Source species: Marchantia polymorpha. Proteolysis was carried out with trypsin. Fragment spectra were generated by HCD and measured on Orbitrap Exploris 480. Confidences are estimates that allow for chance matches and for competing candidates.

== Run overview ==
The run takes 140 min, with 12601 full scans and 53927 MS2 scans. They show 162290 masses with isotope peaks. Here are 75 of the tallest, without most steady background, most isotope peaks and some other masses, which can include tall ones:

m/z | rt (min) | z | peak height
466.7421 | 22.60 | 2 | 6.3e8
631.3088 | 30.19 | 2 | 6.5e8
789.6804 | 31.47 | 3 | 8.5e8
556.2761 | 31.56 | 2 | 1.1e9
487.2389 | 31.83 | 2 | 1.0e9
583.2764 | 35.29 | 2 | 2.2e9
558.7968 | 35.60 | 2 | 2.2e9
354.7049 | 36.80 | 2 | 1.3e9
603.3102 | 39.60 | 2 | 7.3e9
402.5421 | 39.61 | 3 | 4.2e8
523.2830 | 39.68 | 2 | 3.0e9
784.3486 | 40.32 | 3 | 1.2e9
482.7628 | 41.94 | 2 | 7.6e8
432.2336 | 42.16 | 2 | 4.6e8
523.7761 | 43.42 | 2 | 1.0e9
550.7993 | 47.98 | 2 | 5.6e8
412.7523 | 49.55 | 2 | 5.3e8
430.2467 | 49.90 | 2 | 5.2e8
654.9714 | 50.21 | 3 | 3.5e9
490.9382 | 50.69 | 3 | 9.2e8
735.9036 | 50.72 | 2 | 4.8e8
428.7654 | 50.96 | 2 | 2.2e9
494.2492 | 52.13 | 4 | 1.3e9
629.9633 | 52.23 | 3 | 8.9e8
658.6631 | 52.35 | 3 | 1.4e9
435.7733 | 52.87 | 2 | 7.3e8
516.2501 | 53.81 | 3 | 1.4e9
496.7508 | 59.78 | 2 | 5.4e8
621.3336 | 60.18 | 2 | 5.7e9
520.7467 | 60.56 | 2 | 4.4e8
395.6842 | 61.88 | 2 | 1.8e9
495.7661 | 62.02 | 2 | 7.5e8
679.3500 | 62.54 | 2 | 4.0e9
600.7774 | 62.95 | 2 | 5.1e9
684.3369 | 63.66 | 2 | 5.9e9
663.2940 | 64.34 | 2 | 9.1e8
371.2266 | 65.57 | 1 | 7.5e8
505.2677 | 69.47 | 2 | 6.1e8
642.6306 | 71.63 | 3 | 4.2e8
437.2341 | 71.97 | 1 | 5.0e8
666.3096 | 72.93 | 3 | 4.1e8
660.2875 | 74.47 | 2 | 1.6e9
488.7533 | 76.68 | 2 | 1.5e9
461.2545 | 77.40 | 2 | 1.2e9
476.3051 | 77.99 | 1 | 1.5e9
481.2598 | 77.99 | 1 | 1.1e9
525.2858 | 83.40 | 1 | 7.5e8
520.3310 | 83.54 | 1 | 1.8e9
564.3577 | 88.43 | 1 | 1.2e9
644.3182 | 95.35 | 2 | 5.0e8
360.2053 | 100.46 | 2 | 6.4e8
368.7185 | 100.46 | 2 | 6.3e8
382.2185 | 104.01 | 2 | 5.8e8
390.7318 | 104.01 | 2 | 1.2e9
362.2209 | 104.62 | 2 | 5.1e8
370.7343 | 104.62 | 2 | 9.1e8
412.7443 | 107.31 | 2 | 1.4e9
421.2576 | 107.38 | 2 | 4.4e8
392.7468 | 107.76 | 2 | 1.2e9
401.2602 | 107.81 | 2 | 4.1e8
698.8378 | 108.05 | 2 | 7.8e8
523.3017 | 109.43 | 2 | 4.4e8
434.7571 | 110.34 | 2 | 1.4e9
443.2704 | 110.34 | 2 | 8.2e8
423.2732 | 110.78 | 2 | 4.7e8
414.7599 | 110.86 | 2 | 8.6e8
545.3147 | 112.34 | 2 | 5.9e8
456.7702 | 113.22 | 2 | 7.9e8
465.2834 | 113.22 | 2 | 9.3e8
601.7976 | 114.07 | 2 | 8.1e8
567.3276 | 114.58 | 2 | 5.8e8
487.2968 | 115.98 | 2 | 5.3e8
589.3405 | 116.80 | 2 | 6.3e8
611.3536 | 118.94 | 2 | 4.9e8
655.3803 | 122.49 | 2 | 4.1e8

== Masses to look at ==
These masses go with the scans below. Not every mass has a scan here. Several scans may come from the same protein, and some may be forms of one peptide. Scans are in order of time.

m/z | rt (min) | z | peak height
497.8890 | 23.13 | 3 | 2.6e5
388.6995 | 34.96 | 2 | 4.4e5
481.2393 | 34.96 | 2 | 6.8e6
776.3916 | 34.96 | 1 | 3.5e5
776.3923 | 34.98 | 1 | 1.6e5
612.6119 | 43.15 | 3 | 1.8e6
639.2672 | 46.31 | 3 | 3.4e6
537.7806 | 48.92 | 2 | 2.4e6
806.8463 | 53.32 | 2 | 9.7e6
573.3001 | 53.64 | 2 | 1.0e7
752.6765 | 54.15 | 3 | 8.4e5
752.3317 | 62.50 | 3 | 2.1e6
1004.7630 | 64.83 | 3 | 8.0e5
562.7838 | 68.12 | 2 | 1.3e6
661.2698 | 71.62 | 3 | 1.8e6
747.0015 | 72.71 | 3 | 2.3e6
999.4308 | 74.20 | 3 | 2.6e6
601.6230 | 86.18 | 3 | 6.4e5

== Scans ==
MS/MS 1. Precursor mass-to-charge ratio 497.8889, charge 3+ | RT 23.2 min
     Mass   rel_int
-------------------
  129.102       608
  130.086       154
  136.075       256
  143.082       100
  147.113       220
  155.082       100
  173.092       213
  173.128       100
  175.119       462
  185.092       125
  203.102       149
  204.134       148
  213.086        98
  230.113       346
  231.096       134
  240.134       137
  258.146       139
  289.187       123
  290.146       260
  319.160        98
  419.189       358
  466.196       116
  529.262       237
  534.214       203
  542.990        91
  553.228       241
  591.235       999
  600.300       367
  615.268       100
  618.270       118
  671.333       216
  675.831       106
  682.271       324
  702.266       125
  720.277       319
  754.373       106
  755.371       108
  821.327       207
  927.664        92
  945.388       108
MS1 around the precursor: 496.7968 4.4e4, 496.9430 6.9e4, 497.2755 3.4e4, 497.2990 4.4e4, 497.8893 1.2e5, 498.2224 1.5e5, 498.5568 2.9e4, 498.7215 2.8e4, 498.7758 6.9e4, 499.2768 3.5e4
Ranking:
1. KEGVDAATEGDEDR [firm]
Ion assignments: y1 at 175.119 | y2 at 290.146 | y3 at 419.189 | y4 at 534.214 | y5 at 591.235 | y6 at 720.277 | y7 at 821.327 | b2 at 258.146 | b5 at 529.262 | b6 at 600.300 | b7 at 671.333 | y6-H2O at 702.266 | y9-H2O at 945.388 | b2-H2O at 240.134 | b8-H2O at 754.373 | internal AA at 143.082 | internal AT-H2O at 155.082 | internal AT at 173.092 | internal TE-CO at 203.102 | internal TE-H2O at 213.086 | internal TE at 231.096

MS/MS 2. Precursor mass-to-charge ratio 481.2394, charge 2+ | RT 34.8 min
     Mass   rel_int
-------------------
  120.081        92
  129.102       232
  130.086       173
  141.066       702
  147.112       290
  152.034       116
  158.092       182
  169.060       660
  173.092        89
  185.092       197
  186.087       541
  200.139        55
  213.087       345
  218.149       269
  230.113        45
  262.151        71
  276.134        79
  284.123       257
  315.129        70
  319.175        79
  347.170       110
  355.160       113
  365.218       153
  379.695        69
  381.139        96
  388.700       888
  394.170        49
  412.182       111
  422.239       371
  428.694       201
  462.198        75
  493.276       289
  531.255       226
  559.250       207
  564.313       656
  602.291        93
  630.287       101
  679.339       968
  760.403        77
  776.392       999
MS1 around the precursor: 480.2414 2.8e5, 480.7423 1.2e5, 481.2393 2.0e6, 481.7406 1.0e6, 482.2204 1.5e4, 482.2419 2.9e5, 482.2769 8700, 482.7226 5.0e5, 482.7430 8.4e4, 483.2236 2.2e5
Ranking:
1. ANPDAAGFAK [firm]
Ion assignments: y1 at 147.112 | y2 at 218.149 | y3 at 365.218 | y4 at 422.239 | y5 at 493.276 | y6 at 564.313 | y7 at 679.339 | y8 at 776.392 | y8++ at 388.700 | b2 at 186.087 | y1-H2O at 129.102 | y1-NH3 at 130.086 | y2-H2O at 200.139 | y8-H2O++ at 379.695 | b2-NH3 at 169.060 | b4-NH3 at 381.139 | a2 at 158.092 | internal PD-CO at 185.092 | internal PD at 213.087 | internal AGF at 276.134 | internal PDA at 284.123 | internal DAAG at 315.129 | internal AAGF at 347.170 | internal PDAA at 355.160 | internal PDAAG at 412.182 | internal PDAAGF at 559.250 | immonium F at 120.081

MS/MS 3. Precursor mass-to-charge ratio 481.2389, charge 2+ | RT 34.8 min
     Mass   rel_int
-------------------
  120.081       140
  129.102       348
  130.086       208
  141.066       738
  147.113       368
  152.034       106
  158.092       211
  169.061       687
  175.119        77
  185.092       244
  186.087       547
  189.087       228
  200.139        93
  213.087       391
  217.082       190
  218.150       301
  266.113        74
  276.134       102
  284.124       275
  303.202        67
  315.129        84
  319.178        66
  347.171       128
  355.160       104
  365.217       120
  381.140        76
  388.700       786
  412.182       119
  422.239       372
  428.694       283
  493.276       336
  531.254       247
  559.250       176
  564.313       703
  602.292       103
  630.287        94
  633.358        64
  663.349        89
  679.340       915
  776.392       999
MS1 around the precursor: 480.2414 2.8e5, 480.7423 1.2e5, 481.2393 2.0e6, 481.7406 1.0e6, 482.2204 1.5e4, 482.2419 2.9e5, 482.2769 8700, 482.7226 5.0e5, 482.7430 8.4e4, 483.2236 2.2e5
The same precursor as scan 2 and at about the same time. The peaks in common include that scan's y2, y3, y4, y5, y6, y7, y8 and y8++.
Ranking:
1. ANPDAAGFAK [firm]
Ion assignments: y1 at 147.113 | y2 at 218.150 | y3 at 365.217 | y4 at 422.239 | y5 at 493.276 | y6 at 564.313 | y7 at 679.340 | y8 at 776.392 | y8++ at 388.700 | b2 at 186.087 | y1-H2O at 129.102 | y1-NH3 at 130.086 | y2-H2O at 200.139 | b2-NH3 at 169.061 | b3-NH3 at 266.113 | b4-NH3 at 381.140 | a2 at 158.092 | internal PD-CO at 185.092 | internal PD at 213.087 | internal AGF at 276.134 | internal PDA at 284.124 | internal DAAG at 315.129 | internal AAGF at 347.171 | internal PDAA at 355.160 | internal PDAAG at 412.182 | internal PDAAGF at 559.250 | immonium F at 120.081

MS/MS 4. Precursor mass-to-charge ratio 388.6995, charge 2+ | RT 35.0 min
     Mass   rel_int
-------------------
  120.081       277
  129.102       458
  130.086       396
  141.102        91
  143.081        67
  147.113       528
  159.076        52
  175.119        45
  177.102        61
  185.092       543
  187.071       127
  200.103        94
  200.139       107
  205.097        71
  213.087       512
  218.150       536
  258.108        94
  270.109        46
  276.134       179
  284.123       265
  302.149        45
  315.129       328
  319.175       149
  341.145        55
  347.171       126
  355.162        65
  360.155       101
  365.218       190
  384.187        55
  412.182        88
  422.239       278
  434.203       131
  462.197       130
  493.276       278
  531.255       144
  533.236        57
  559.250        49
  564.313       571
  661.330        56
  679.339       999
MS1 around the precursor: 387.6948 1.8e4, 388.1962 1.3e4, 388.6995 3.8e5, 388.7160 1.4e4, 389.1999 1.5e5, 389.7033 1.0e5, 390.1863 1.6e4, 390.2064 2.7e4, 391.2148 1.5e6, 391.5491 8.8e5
Against scan 3, this peptide measures about 185.08 Da lighter. The two peak together, so the shorter may have broken off the longer in the ion source. The peaks in common include scan 3's y1, y2, y3, y4, y5, y6 and y7.
Ranking:
1. PDAAGFAK [firm]
Ion assignments: y1 at 147.113 | y2 at 218.150 | y3 at 365.218 | y4 at 422.239 | y5 at 493.276 | y6 at 564.313 | y7 at 679.339 | b2 at 213.087 | b3 at 284.123 | b4 at 355.162 | b5 at 412.182 | b6 at 559.250 | y1-H2O at 129.102 | y1-NH3 at 130.086 | y2-H2O at 200.139 | y7-H2O at 661.330 | a2 at 185.092 | a5 at 384.187 | a6 at 531.255 | internal AA at 143.081 | internal DA-CO at 159.076 | internal GF-CO at 177.102 | internal DA at 187.071 | internal AAG at 200.103 | internal GF at 205.097 | internal DAA at 258.108 | internal AGF at 276.134 | internal DAAG at 315.129 | internal AAGF at 347.171 | immonium F at 120.081

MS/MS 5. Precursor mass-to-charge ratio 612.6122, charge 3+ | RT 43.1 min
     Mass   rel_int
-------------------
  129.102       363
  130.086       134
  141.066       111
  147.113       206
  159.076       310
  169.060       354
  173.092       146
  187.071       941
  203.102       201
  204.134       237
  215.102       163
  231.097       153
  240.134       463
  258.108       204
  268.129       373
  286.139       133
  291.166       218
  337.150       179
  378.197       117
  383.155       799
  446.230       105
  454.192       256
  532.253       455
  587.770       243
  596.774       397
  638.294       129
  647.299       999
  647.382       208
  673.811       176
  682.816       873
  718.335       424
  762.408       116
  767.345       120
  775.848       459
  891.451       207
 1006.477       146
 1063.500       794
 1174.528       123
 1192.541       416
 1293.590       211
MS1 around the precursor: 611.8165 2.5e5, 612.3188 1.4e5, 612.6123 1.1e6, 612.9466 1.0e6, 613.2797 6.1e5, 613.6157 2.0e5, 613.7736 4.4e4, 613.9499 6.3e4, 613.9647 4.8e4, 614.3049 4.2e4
Ranking:
1. EGVDAATEGDEDRLSSGK [firm]
Ion assignments: y1 at 147.113 | y2 at 204.134 | y3 at 291.166 | y4 at 378.197 | y6 at 647.382 | y7 at 762.408 | y8 at 891.451 | y8++ at 446.230 | y9 at 1006.477 | y10 at 1063.500 | y10++ at 532.253 | y11 at 1192.541 | y11++ at 596.774 | y12 at 1293.590 | y12++ at 647.299 | y13++ at 682.816 | y14++ at 718.335 | y15++ at 775.848 | b2 at 187.071 | b3 at 286.139 | y1-H2O at 129.102 | y1-NH3 at 130.086 | y11-H2O at 1174.528 | y11-H2O++ at 587.770 | y12-H2O++ at 638.294 | y13-H2O++ at 673.811 | b2-H2O at 169.060 | b3-H2O at 268.129 | b4-H2O at 383.155 | b5-H2O at 454.192 | a2 at 159.076 | internal AT at 173.092 | internal TE-CO at 203.102 | internal VD at 215.102 | internal TE at 231.097 | internal DAA at 258.108

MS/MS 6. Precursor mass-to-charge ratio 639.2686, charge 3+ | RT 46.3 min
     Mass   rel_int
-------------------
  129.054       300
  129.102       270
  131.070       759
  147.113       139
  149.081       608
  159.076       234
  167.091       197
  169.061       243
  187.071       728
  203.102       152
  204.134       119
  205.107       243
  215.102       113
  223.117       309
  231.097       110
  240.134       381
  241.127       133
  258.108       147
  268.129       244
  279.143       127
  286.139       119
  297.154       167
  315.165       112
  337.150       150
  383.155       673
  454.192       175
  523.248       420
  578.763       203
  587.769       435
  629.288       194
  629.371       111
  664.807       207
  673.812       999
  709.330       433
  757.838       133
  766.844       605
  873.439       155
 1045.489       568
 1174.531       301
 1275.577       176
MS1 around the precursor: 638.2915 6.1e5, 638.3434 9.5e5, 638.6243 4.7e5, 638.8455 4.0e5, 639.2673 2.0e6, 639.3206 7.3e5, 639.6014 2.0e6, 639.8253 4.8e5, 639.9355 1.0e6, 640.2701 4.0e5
Relative to scan 5, this peptide measures about 79.97 Da heavier. Recurring here: that scan's b2, b3, y1 and y2.
Ranking:
1. EGVDAATEGDEDRLSS[Phospho]GK [tentative]
2. EGVDAATEGDEDRLS[Phospho]SGK [tentative]
Ion assignments, assuming the first: y1 at 147.113 | y2 at 204.134 | b2 at 187.071 | b3 at 286.139 | y1-H2O at 129.102 | y6-H3PO4 at 629.371 | y6-H2O at 709.330 | y8-H3PO4 at 873.439 | y10-H3PO4 at 1045.489 | y10-H3PO4++ at 523.248 | y11-H3PO4 at 1174.531 | y11-H3PO4++ at 587.769 | y12-H3PO4 at 1275.577 | y13-H3PO4++ at 673.812 | y15-H3PO4++ at 766.844 | b2-H2O at 169.061 | b3-H2O at 268.129 | b4-H2O at 383.155 | b5-H2O at 454.192 | a2 at 159.076 | internal TE-CO at 203.102 | internal VD at 215.102 | internal TE at 231.097 | internal DAA at 258.108

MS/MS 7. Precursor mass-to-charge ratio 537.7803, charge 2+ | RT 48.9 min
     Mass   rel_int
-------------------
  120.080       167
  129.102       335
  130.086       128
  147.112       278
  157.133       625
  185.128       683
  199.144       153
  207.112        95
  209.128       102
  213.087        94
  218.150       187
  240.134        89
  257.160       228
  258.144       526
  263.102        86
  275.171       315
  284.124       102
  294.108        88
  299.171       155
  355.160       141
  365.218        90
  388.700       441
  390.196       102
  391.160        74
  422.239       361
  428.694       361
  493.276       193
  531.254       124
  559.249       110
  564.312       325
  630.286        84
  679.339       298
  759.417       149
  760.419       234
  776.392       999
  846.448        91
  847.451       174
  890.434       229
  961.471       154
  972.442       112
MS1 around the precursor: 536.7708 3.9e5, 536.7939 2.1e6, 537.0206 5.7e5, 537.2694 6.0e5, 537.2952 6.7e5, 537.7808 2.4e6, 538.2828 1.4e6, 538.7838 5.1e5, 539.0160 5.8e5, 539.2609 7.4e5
Relative to scan 2, the neutral mass is about 113.08 Da heavier. The peaks in common include scan 2's y2, y3, y4, y5, y6, y7, y8 and y8++. Moved by the same mass: scan 2's b2 to 299.171 (b3 here).
Ranking:
1. LANPDAAGFAK [firm]
Ion assignments: y1 at 147.112 | y2 at 218.150 | y3 at 365.218 | y4 at 422.239 | y5 at 493.276 | y6 at 564.312 | y7 at 679.339 | y8 at 776.392 | y8++ at 388.700 | y9 at 890.434 | y10 at 961.471 | b2 at 185.128 | b3 at 299.171 | y1-H2O at 129.102 | y1-NH3 at 130.086 | a2 at 157.133 | internal PD at 213.087 | internal PDA at 284.124 | internal PDAA at 355.160 | internal PDAAGF at 559.249 | immonium F at 120.080

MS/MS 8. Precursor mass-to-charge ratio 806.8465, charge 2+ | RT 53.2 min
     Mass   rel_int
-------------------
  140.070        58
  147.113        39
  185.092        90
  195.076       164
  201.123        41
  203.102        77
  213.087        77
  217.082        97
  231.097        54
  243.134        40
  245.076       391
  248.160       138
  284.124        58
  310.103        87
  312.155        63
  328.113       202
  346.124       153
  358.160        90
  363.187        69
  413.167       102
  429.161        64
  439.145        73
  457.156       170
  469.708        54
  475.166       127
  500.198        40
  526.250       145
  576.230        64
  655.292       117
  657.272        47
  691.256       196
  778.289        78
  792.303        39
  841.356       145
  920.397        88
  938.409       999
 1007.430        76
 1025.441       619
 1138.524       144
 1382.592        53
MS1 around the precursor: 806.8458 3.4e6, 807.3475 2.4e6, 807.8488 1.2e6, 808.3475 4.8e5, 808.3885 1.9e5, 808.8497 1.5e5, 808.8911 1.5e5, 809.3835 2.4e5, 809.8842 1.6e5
Ranking:
1. ETDELSPGEEYDTK [firm]
Ion assignments: y1 at 147.113 | y2 at 248.160 | y3 at 363.187 | y4 at 526.250 | y5 at 655.292 | y7 at 841.356 | y8 at 938.409 | y8++ at 469.708 | y9 at 1025.441 | y10 at 1138.524 | y12 at 1382.592 | b2 at 231.097 | b3 at 346.124 | b4 at 475.166 | y8-H2O at 920.397 | y9-H2O at 1007.430 | b2-H2O at 213.087 | b3-H2O at 328.113 | b4-H2O at 457.156 | b6-H2O at 657.272 | a2 at 203.102 | internal SP at 185.092 | internal LS at 201.123 | internal TD at 217.082 | internal EL at 243.134 | internal DE at 245.076 | internal PGE at 284.124 | internal DEL at 358.160 | internal PGEE at 413.167 | internal PGEEY at 576.230 | internal PGEEYD at 691.256

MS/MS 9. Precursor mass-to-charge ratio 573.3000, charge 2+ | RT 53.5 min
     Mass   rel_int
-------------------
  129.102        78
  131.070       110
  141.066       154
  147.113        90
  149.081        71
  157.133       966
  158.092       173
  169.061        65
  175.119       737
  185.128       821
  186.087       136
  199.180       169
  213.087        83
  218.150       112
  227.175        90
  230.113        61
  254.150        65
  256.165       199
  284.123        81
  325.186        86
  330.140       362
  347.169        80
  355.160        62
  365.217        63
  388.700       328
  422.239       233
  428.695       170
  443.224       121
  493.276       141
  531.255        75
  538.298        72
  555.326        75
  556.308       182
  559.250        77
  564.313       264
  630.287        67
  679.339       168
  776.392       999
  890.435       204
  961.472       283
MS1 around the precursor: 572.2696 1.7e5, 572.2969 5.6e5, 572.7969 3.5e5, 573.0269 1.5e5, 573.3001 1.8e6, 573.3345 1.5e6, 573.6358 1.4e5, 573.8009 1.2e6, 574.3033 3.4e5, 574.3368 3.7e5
Compared with scan 7, this peptide measures about 71.04 Da heavier. Shared peaks include scan 7's y4, y5, y6, y7, y8, y8++, y9 and y10. Moved by the same mass: that scan's b2 to 256.165 (b3 here).
Ranking:
1. ALANPDAAGFAK [firm]
Ion assignments: y1 at 147.113 | y2 at 218.150 | y3 at 365.217 | y4 at 422.239 | y5 at 493.276 | y6 at 564.313 | y7 at 679.339 | y8 at 776.392 | y8++ at 388.700 | y9 at 890.435 | y10 at 961.472 | b2 at 185.128 | b3 at 256.165 | y1-H2O at 129.102 | a2 at 157.133 | internal AN-CO at 158.092 | internal AN at 186.087 | internal PD at 213.087 | internal PDA at 284.123 | internal AAGF at 347.169 | internal PDAA at 355.160 | internal PDAAGF at 559.250

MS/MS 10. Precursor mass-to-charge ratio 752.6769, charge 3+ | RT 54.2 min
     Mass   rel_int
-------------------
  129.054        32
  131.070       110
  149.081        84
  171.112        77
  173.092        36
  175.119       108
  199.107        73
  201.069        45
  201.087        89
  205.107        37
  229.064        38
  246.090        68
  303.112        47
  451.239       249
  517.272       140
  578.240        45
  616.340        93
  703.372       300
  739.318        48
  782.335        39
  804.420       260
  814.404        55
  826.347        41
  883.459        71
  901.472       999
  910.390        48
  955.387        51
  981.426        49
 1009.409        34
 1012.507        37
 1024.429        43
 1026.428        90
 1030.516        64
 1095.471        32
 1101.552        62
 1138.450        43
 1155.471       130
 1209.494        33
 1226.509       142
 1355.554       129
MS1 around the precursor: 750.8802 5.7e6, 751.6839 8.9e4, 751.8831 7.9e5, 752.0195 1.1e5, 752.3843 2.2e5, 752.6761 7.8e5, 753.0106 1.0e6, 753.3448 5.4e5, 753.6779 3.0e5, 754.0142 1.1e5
Ranking:
1. MNGALDHSEAEAEPTSVNVER [firm]
Ion assignments: y1 at 175.119 | y4 at 517.272 | y5 at 616.340 | y6 at 703.372 | y7 at 804.420 | y8 at 901.472 | y8++ at 451.239 | y9 at 1030.516 | y10 at 1101.552 | b2 at 246.090 | b3 at 303.112 | b7 at 739.318 | b8 at 826.347 | b9 at 955.387 | b10 at 1026.428 | b11 at 1155.471 | b11++ at 578.240 | b12 at 1226.509 | b13 at 1355.554 | y8-H2O at 883.459 | y9-H2O at 1012.507 | b2-NH3 at 229.064 | b10-NH3 at 1009.409 | b11-NH3 at 1138.450 | internal PT-CO at 171.112 | internal EA-CO at 173.092 | internal PT at 199.107 | internal EA at 201.087

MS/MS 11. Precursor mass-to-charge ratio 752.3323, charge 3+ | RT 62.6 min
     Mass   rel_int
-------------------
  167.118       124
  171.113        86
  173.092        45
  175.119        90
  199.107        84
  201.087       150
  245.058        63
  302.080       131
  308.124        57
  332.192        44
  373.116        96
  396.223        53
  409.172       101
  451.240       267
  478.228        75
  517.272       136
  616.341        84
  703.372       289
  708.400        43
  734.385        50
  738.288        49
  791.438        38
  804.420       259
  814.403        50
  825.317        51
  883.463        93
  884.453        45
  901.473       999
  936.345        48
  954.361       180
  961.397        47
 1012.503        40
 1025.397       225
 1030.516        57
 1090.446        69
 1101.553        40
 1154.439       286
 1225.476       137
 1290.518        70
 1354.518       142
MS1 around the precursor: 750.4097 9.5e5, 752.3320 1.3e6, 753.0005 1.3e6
Relative to scan 10, this peptide measures about 1.03 Da lighter. Recurring here: scan 10's y4, y5, y6, y7, y8, y8++, y9 and y10. Shifted by that mass: that scan's b2 to 245.058, b3 to 302.080, b7 to 738.288, b8 to 825.317, b9 to 954.361.
Ranking:
1. M[Oxidation]N[Ammonia-loss]GALDHSEAEAEPTSVNVER [fair]
Ion assignments: y1 at 175.119 | y4 at 517.272 | y5 at 616.341 | y6 at 703.372 | y7 at 804.420 | y8 at 901.473 | y8++ at 451.240 | y9 at 1030.516 | y10 at 1101.553 | b2 at 245.058 | b3 at 302.080 | b4 at 373.116 | b7 at 738.288 | b8 at 825.317 | b9 at 954.361 | b10 at 1025.397 | b11 at 1154.439 | b12 at 1225.476 | b13 at 1354.518 | y8-H2O at 883.463 | y8-NH3 at 884.453 | y9-H2O at 1012.503 | b9-H2O at 936.345 | b10-CH4SO at 961.397 | b11-CH4SO at 1090.446 | b13-CH4SO at 1290.518 | internal PT-CO at 171.113 | internal EA-CO at 173.092 | internal PT at 199.107 | internal EA at 201.087

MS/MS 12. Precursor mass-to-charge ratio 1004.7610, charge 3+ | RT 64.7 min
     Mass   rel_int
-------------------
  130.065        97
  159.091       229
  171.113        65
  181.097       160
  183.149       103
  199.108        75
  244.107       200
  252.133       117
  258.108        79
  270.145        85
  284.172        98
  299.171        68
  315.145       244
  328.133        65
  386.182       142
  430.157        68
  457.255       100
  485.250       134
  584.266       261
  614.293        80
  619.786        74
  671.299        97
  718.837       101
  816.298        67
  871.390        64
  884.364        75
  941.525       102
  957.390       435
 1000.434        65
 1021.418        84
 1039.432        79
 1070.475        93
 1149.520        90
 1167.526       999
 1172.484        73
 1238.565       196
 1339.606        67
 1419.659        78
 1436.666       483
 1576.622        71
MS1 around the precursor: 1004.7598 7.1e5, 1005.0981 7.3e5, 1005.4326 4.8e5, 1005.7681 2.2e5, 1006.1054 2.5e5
Ranking:
1. WGAAVEQEEGDQEM[Oxidation]PTAPIGNDEEEHK [firm]
Ion assignments: y2 at 284.172 | y5 at 671.299 | y8 at 957.390 | y9 at 1070.475 | y10 at 1167.526 | y10++ at 584.266 | y11 at 1238.565 | y11++ at 619.786 | y12 at 1339.606 | y13 at 1436.666 | y13++ at 718.837 | b2 at 244.107 | b3 at 315.145 | b4 at 386.182 | b5 at 485.250 | b6 at 614.293 | b8 at 871.390 | b9 at 1000.434 | b11 at 1172.484 | b14 at 1576.622 | y10-H2O at 1149.520 | a5 at 457.255 | internal AV at 171.113 | internal PT-H2O at 181.097 | internal PT at 199.108 | internal PTA-H2O at 252.133 | internal EQ at 258.108 | internal PTA at 270.145 | internal GAAV at 299.171 | internal EGDQ at 430.157 | immonium W at 159.091

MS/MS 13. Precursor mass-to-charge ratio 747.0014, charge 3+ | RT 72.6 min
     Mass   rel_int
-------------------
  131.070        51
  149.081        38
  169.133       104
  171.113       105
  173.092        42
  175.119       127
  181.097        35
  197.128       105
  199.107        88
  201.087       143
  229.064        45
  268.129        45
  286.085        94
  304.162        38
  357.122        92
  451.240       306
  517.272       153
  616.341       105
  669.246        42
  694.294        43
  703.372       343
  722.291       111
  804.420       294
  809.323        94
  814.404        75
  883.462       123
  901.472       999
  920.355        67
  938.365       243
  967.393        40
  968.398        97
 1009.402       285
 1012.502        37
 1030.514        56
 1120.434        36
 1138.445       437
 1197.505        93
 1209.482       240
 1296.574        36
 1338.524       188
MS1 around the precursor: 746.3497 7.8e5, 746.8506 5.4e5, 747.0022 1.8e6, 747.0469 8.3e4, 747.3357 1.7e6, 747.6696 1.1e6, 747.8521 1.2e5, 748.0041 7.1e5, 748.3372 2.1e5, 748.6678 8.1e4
Against scan 10, the neutral mass is about 17.03 Da lighter. The peaks in common include that scan's y1, y4, y5, y6, y7, y8, y8++ and y9. Moved by the same mass: that scan's b2 to 229.064, b3 to 286.085, b7 to 722.291, b8 to 809.323, b9 to 938.365.
Ranking:
1. MN[Ammonia-loss]GALDHSEAEAEPTSVNVER [fair]
Ion assignments: y1 at 175.119 | y2 at 304.162 | y4 at 517.272 | y5 at 616.341 | y6 at 703.372 | y7 at 804.420 | y8 at 901.472 | y8++ at 451.240 | y9 at 1030.514 | b2 at 229.064 | b3 at 286.085 | b4 at 357.122 | b7 at 722.291 | b8 at 809.323 | b9 at 938.365 | b10 at 1009.402 | b11 at 1138.445 | b12 at 1209.482 | b13 at 1338.524 | y8-H2O at 883.462 | y9-H2O at 1012.502 | b9-H2O at 920.355 | b11-H2O at 1120.434 | a7 at 694.294 | internal PT-CO at 171.113 | internal EA-CO at 173.092 | internal PT-H2O at 181.097 | internal PT at 199.107 | internal EA at 201.087

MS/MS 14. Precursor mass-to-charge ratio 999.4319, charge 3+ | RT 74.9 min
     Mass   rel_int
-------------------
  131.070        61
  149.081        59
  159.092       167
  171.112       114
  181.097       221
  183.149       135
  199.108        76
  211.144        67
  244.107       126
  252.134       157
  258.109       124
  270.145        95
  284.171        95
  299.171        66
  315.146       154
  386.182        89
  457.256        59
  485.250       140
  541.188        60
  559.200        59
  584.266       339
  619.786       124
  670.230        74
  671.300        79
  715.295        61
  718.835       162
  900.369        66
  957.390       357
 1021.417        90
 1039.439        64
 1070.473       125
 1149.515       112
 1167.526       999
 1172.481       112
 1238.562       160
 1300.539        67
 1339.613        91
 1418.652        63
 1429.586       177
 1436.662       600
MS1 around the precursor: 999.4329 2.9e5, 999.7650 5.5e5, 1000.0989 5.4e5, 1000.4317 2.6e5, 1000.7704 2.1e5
Against scan 12, this peptide measures about 15.99 Da lighter. The peaks in common include scan 12's y9, y10, y10++, y11, y11++, y12, y13 and y13++.
Ranking:
1. WGAAVEQEEGDQEMPTAPIGNDEEEHK [firm]
Ion assignments: y2 at 284.171 | y5 at 671.300 | y7 at 900.369 | y8 at 957.390 | y9 at 1070.473 | y10 at 1167.526 | y10++ at 584.266 | y11 at 1238.562 | y11++ at 619.786 | y12 at 1339.613 | y13 at 1436.662 | y13++ at 718.835 | b2 at 244.107 | b3 at 315.146 | b4 at 386.182 | b5 at 485.250 | b11 at 1172.481 | b12 at 1300.539 | b13 at 1429.586 | y10-H2O at 1149.515 | y13-H2O at 1418.652 | b10-H2O at 1039.439 | a5 at 457.256 | internal AV at 171.112 | internal PT-H2O at 181.097 | internal PI-CO at 183.149 | internal PT at 199.108 | internal PI at 211.144 | internal PTA-H2O at 252.134 | internal EQ at 258.109 | internal PTA at 270.145 | internal GAAV at 299.171 | immonium W at 159.092

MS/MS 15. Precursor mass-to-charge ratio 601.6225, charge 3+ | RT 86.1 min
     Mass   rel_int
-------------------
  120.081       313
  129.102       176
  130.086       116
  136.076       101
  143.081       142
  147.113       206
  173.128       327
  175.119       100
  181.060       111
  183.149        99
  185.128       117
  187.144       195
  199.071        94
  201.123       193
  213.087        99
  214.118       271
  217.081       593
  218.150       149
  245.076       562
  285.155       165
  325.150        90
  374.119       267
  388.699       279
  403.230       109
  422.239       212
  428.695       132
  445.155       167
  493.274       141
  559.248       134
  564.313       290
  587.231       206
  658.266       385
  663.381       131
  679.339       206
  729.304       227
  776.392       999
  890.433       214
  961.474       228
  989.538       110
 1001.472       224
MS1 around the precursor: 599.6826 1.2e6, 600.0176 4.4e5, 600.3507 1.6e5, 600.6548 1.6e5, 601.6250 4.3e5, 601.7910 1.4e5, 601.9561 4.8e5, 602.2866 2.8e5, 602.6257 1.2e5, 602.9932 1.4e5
Relative to scan 9, this peptide measures about 657.26 Da heavier. The peaks in common include that scan's y4, y5, y6, y7, y8, y8++, y9 and y10.
Ranking:
1. DEEAAAAALANPDAAGFAK [firm]
Ion assignments: y1 at 147.113 | y2 at 218.150 | y4 at 422.239 | y5 at 493.274 | y6 at 564.313 | y7 at 679.339 | y8 at 776.392 | y8++ at 388.699 | y9 at 890.433 | y10 at 961.474 | b2 at 245.076 | b3 at 374.119 | b4 at 445.155 | b6 at 587.231 | b7 at 658.266 | b8 at 729.304 | y1-H2O at 129.102 | y1-NH3 at 130.086 | y2-NH3 at 201.123 | a2 at 217.081 | internal AA at 143.081 | internal AL at 185.128 | internal PD at 213.087 | internal AAA at 214.118 | internal AAAA at 285.155 | internal PDAAGF at 559.248 | immonium F at 120.081

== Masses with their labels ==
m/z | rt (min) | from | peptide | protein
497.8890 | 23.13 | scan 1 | KEGVDAATEGDEDR | Uncharacterized protein (A0A176W8N4)
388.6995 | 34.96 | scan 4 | PDAAGFAK | Uncharacterized protein (A0A176W8N4)
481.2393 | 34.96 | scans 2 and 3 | ANPDAAGFAK | Uncharacterized protein (A0A176W8N4)
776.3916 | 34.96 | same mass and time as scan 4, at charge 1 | PDAAGFAK | Uncharacterized protein (A0A176W8N4)
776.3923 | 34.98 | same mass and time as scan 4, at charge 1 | PDAAGFAK | Uncharacterized protein (A0A176W8N4)
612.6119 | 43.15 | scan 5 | EGVDAATEGDEDRLSSGK | Uncharacterized protein (A0A176W8N4)
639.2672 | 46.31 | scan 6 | EGVDAATEGDEDRLSS[Phospho]GK (site uncertain) | Uncharacterized protein (A0A176W8N4)
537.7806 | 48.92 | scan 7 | LANPDAAGFAK | Uncharacterized protein (A0A176W8N4)
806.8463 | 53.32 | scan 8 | ETDELSPGEEYDTK | Uncharacterized protein (A0A176W8N4)
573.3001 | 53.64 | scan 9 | ALANPDAAGFAK | Uncharacterized protein (A0A176W8N4)
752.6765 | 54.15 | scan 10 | MNGALDHSEAEAEPTSVNVER | Uncharacterized protein (A0A176W8N4)
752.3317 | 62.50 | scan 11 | M[Oxidation]N[Ammonia-loss]GALDHSEAEAEPTSVNVER (uncertain) | Uncharacterized protein (A0A176W8N4), if the peptide is right
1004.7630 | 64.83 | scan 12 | WGAAVEQEEGDQEM[Oxidation]PTAPIGNDEEEHK | Uncharacterized protein (A0A176W8N4)
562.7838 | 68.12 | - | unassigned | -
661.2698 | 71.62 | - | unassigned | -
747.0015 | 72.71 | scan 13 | MN[Ammonia-loss]GALDHSEAEAEPTSVNVER (uncertain) | Uncharacterized protein (A0A176W8N4), if the peptide is right
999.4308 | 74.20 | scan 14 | WGAAVEQEEGDQEMPTAPIGNDEEEHK | Uncharacterized protein (A0A176W8N4)
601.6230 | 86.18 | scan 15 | DEEAAAAALANPDAAGFAK | Uncharacterized protein (A0A176W8N4)

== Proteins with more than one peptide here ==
- Scans 1, 2, 3, 4, 5, 6, 7, 8, 9, 10, 12, 14 and 15: 10 peptides of Uncharacterized protein (AXG93_4831s1400, A0A176W8N4). These scans cover residues 13-31, 121-160, 198-224 and 231-244 of its 477 residues. Scans 11 and 13 may belong here too.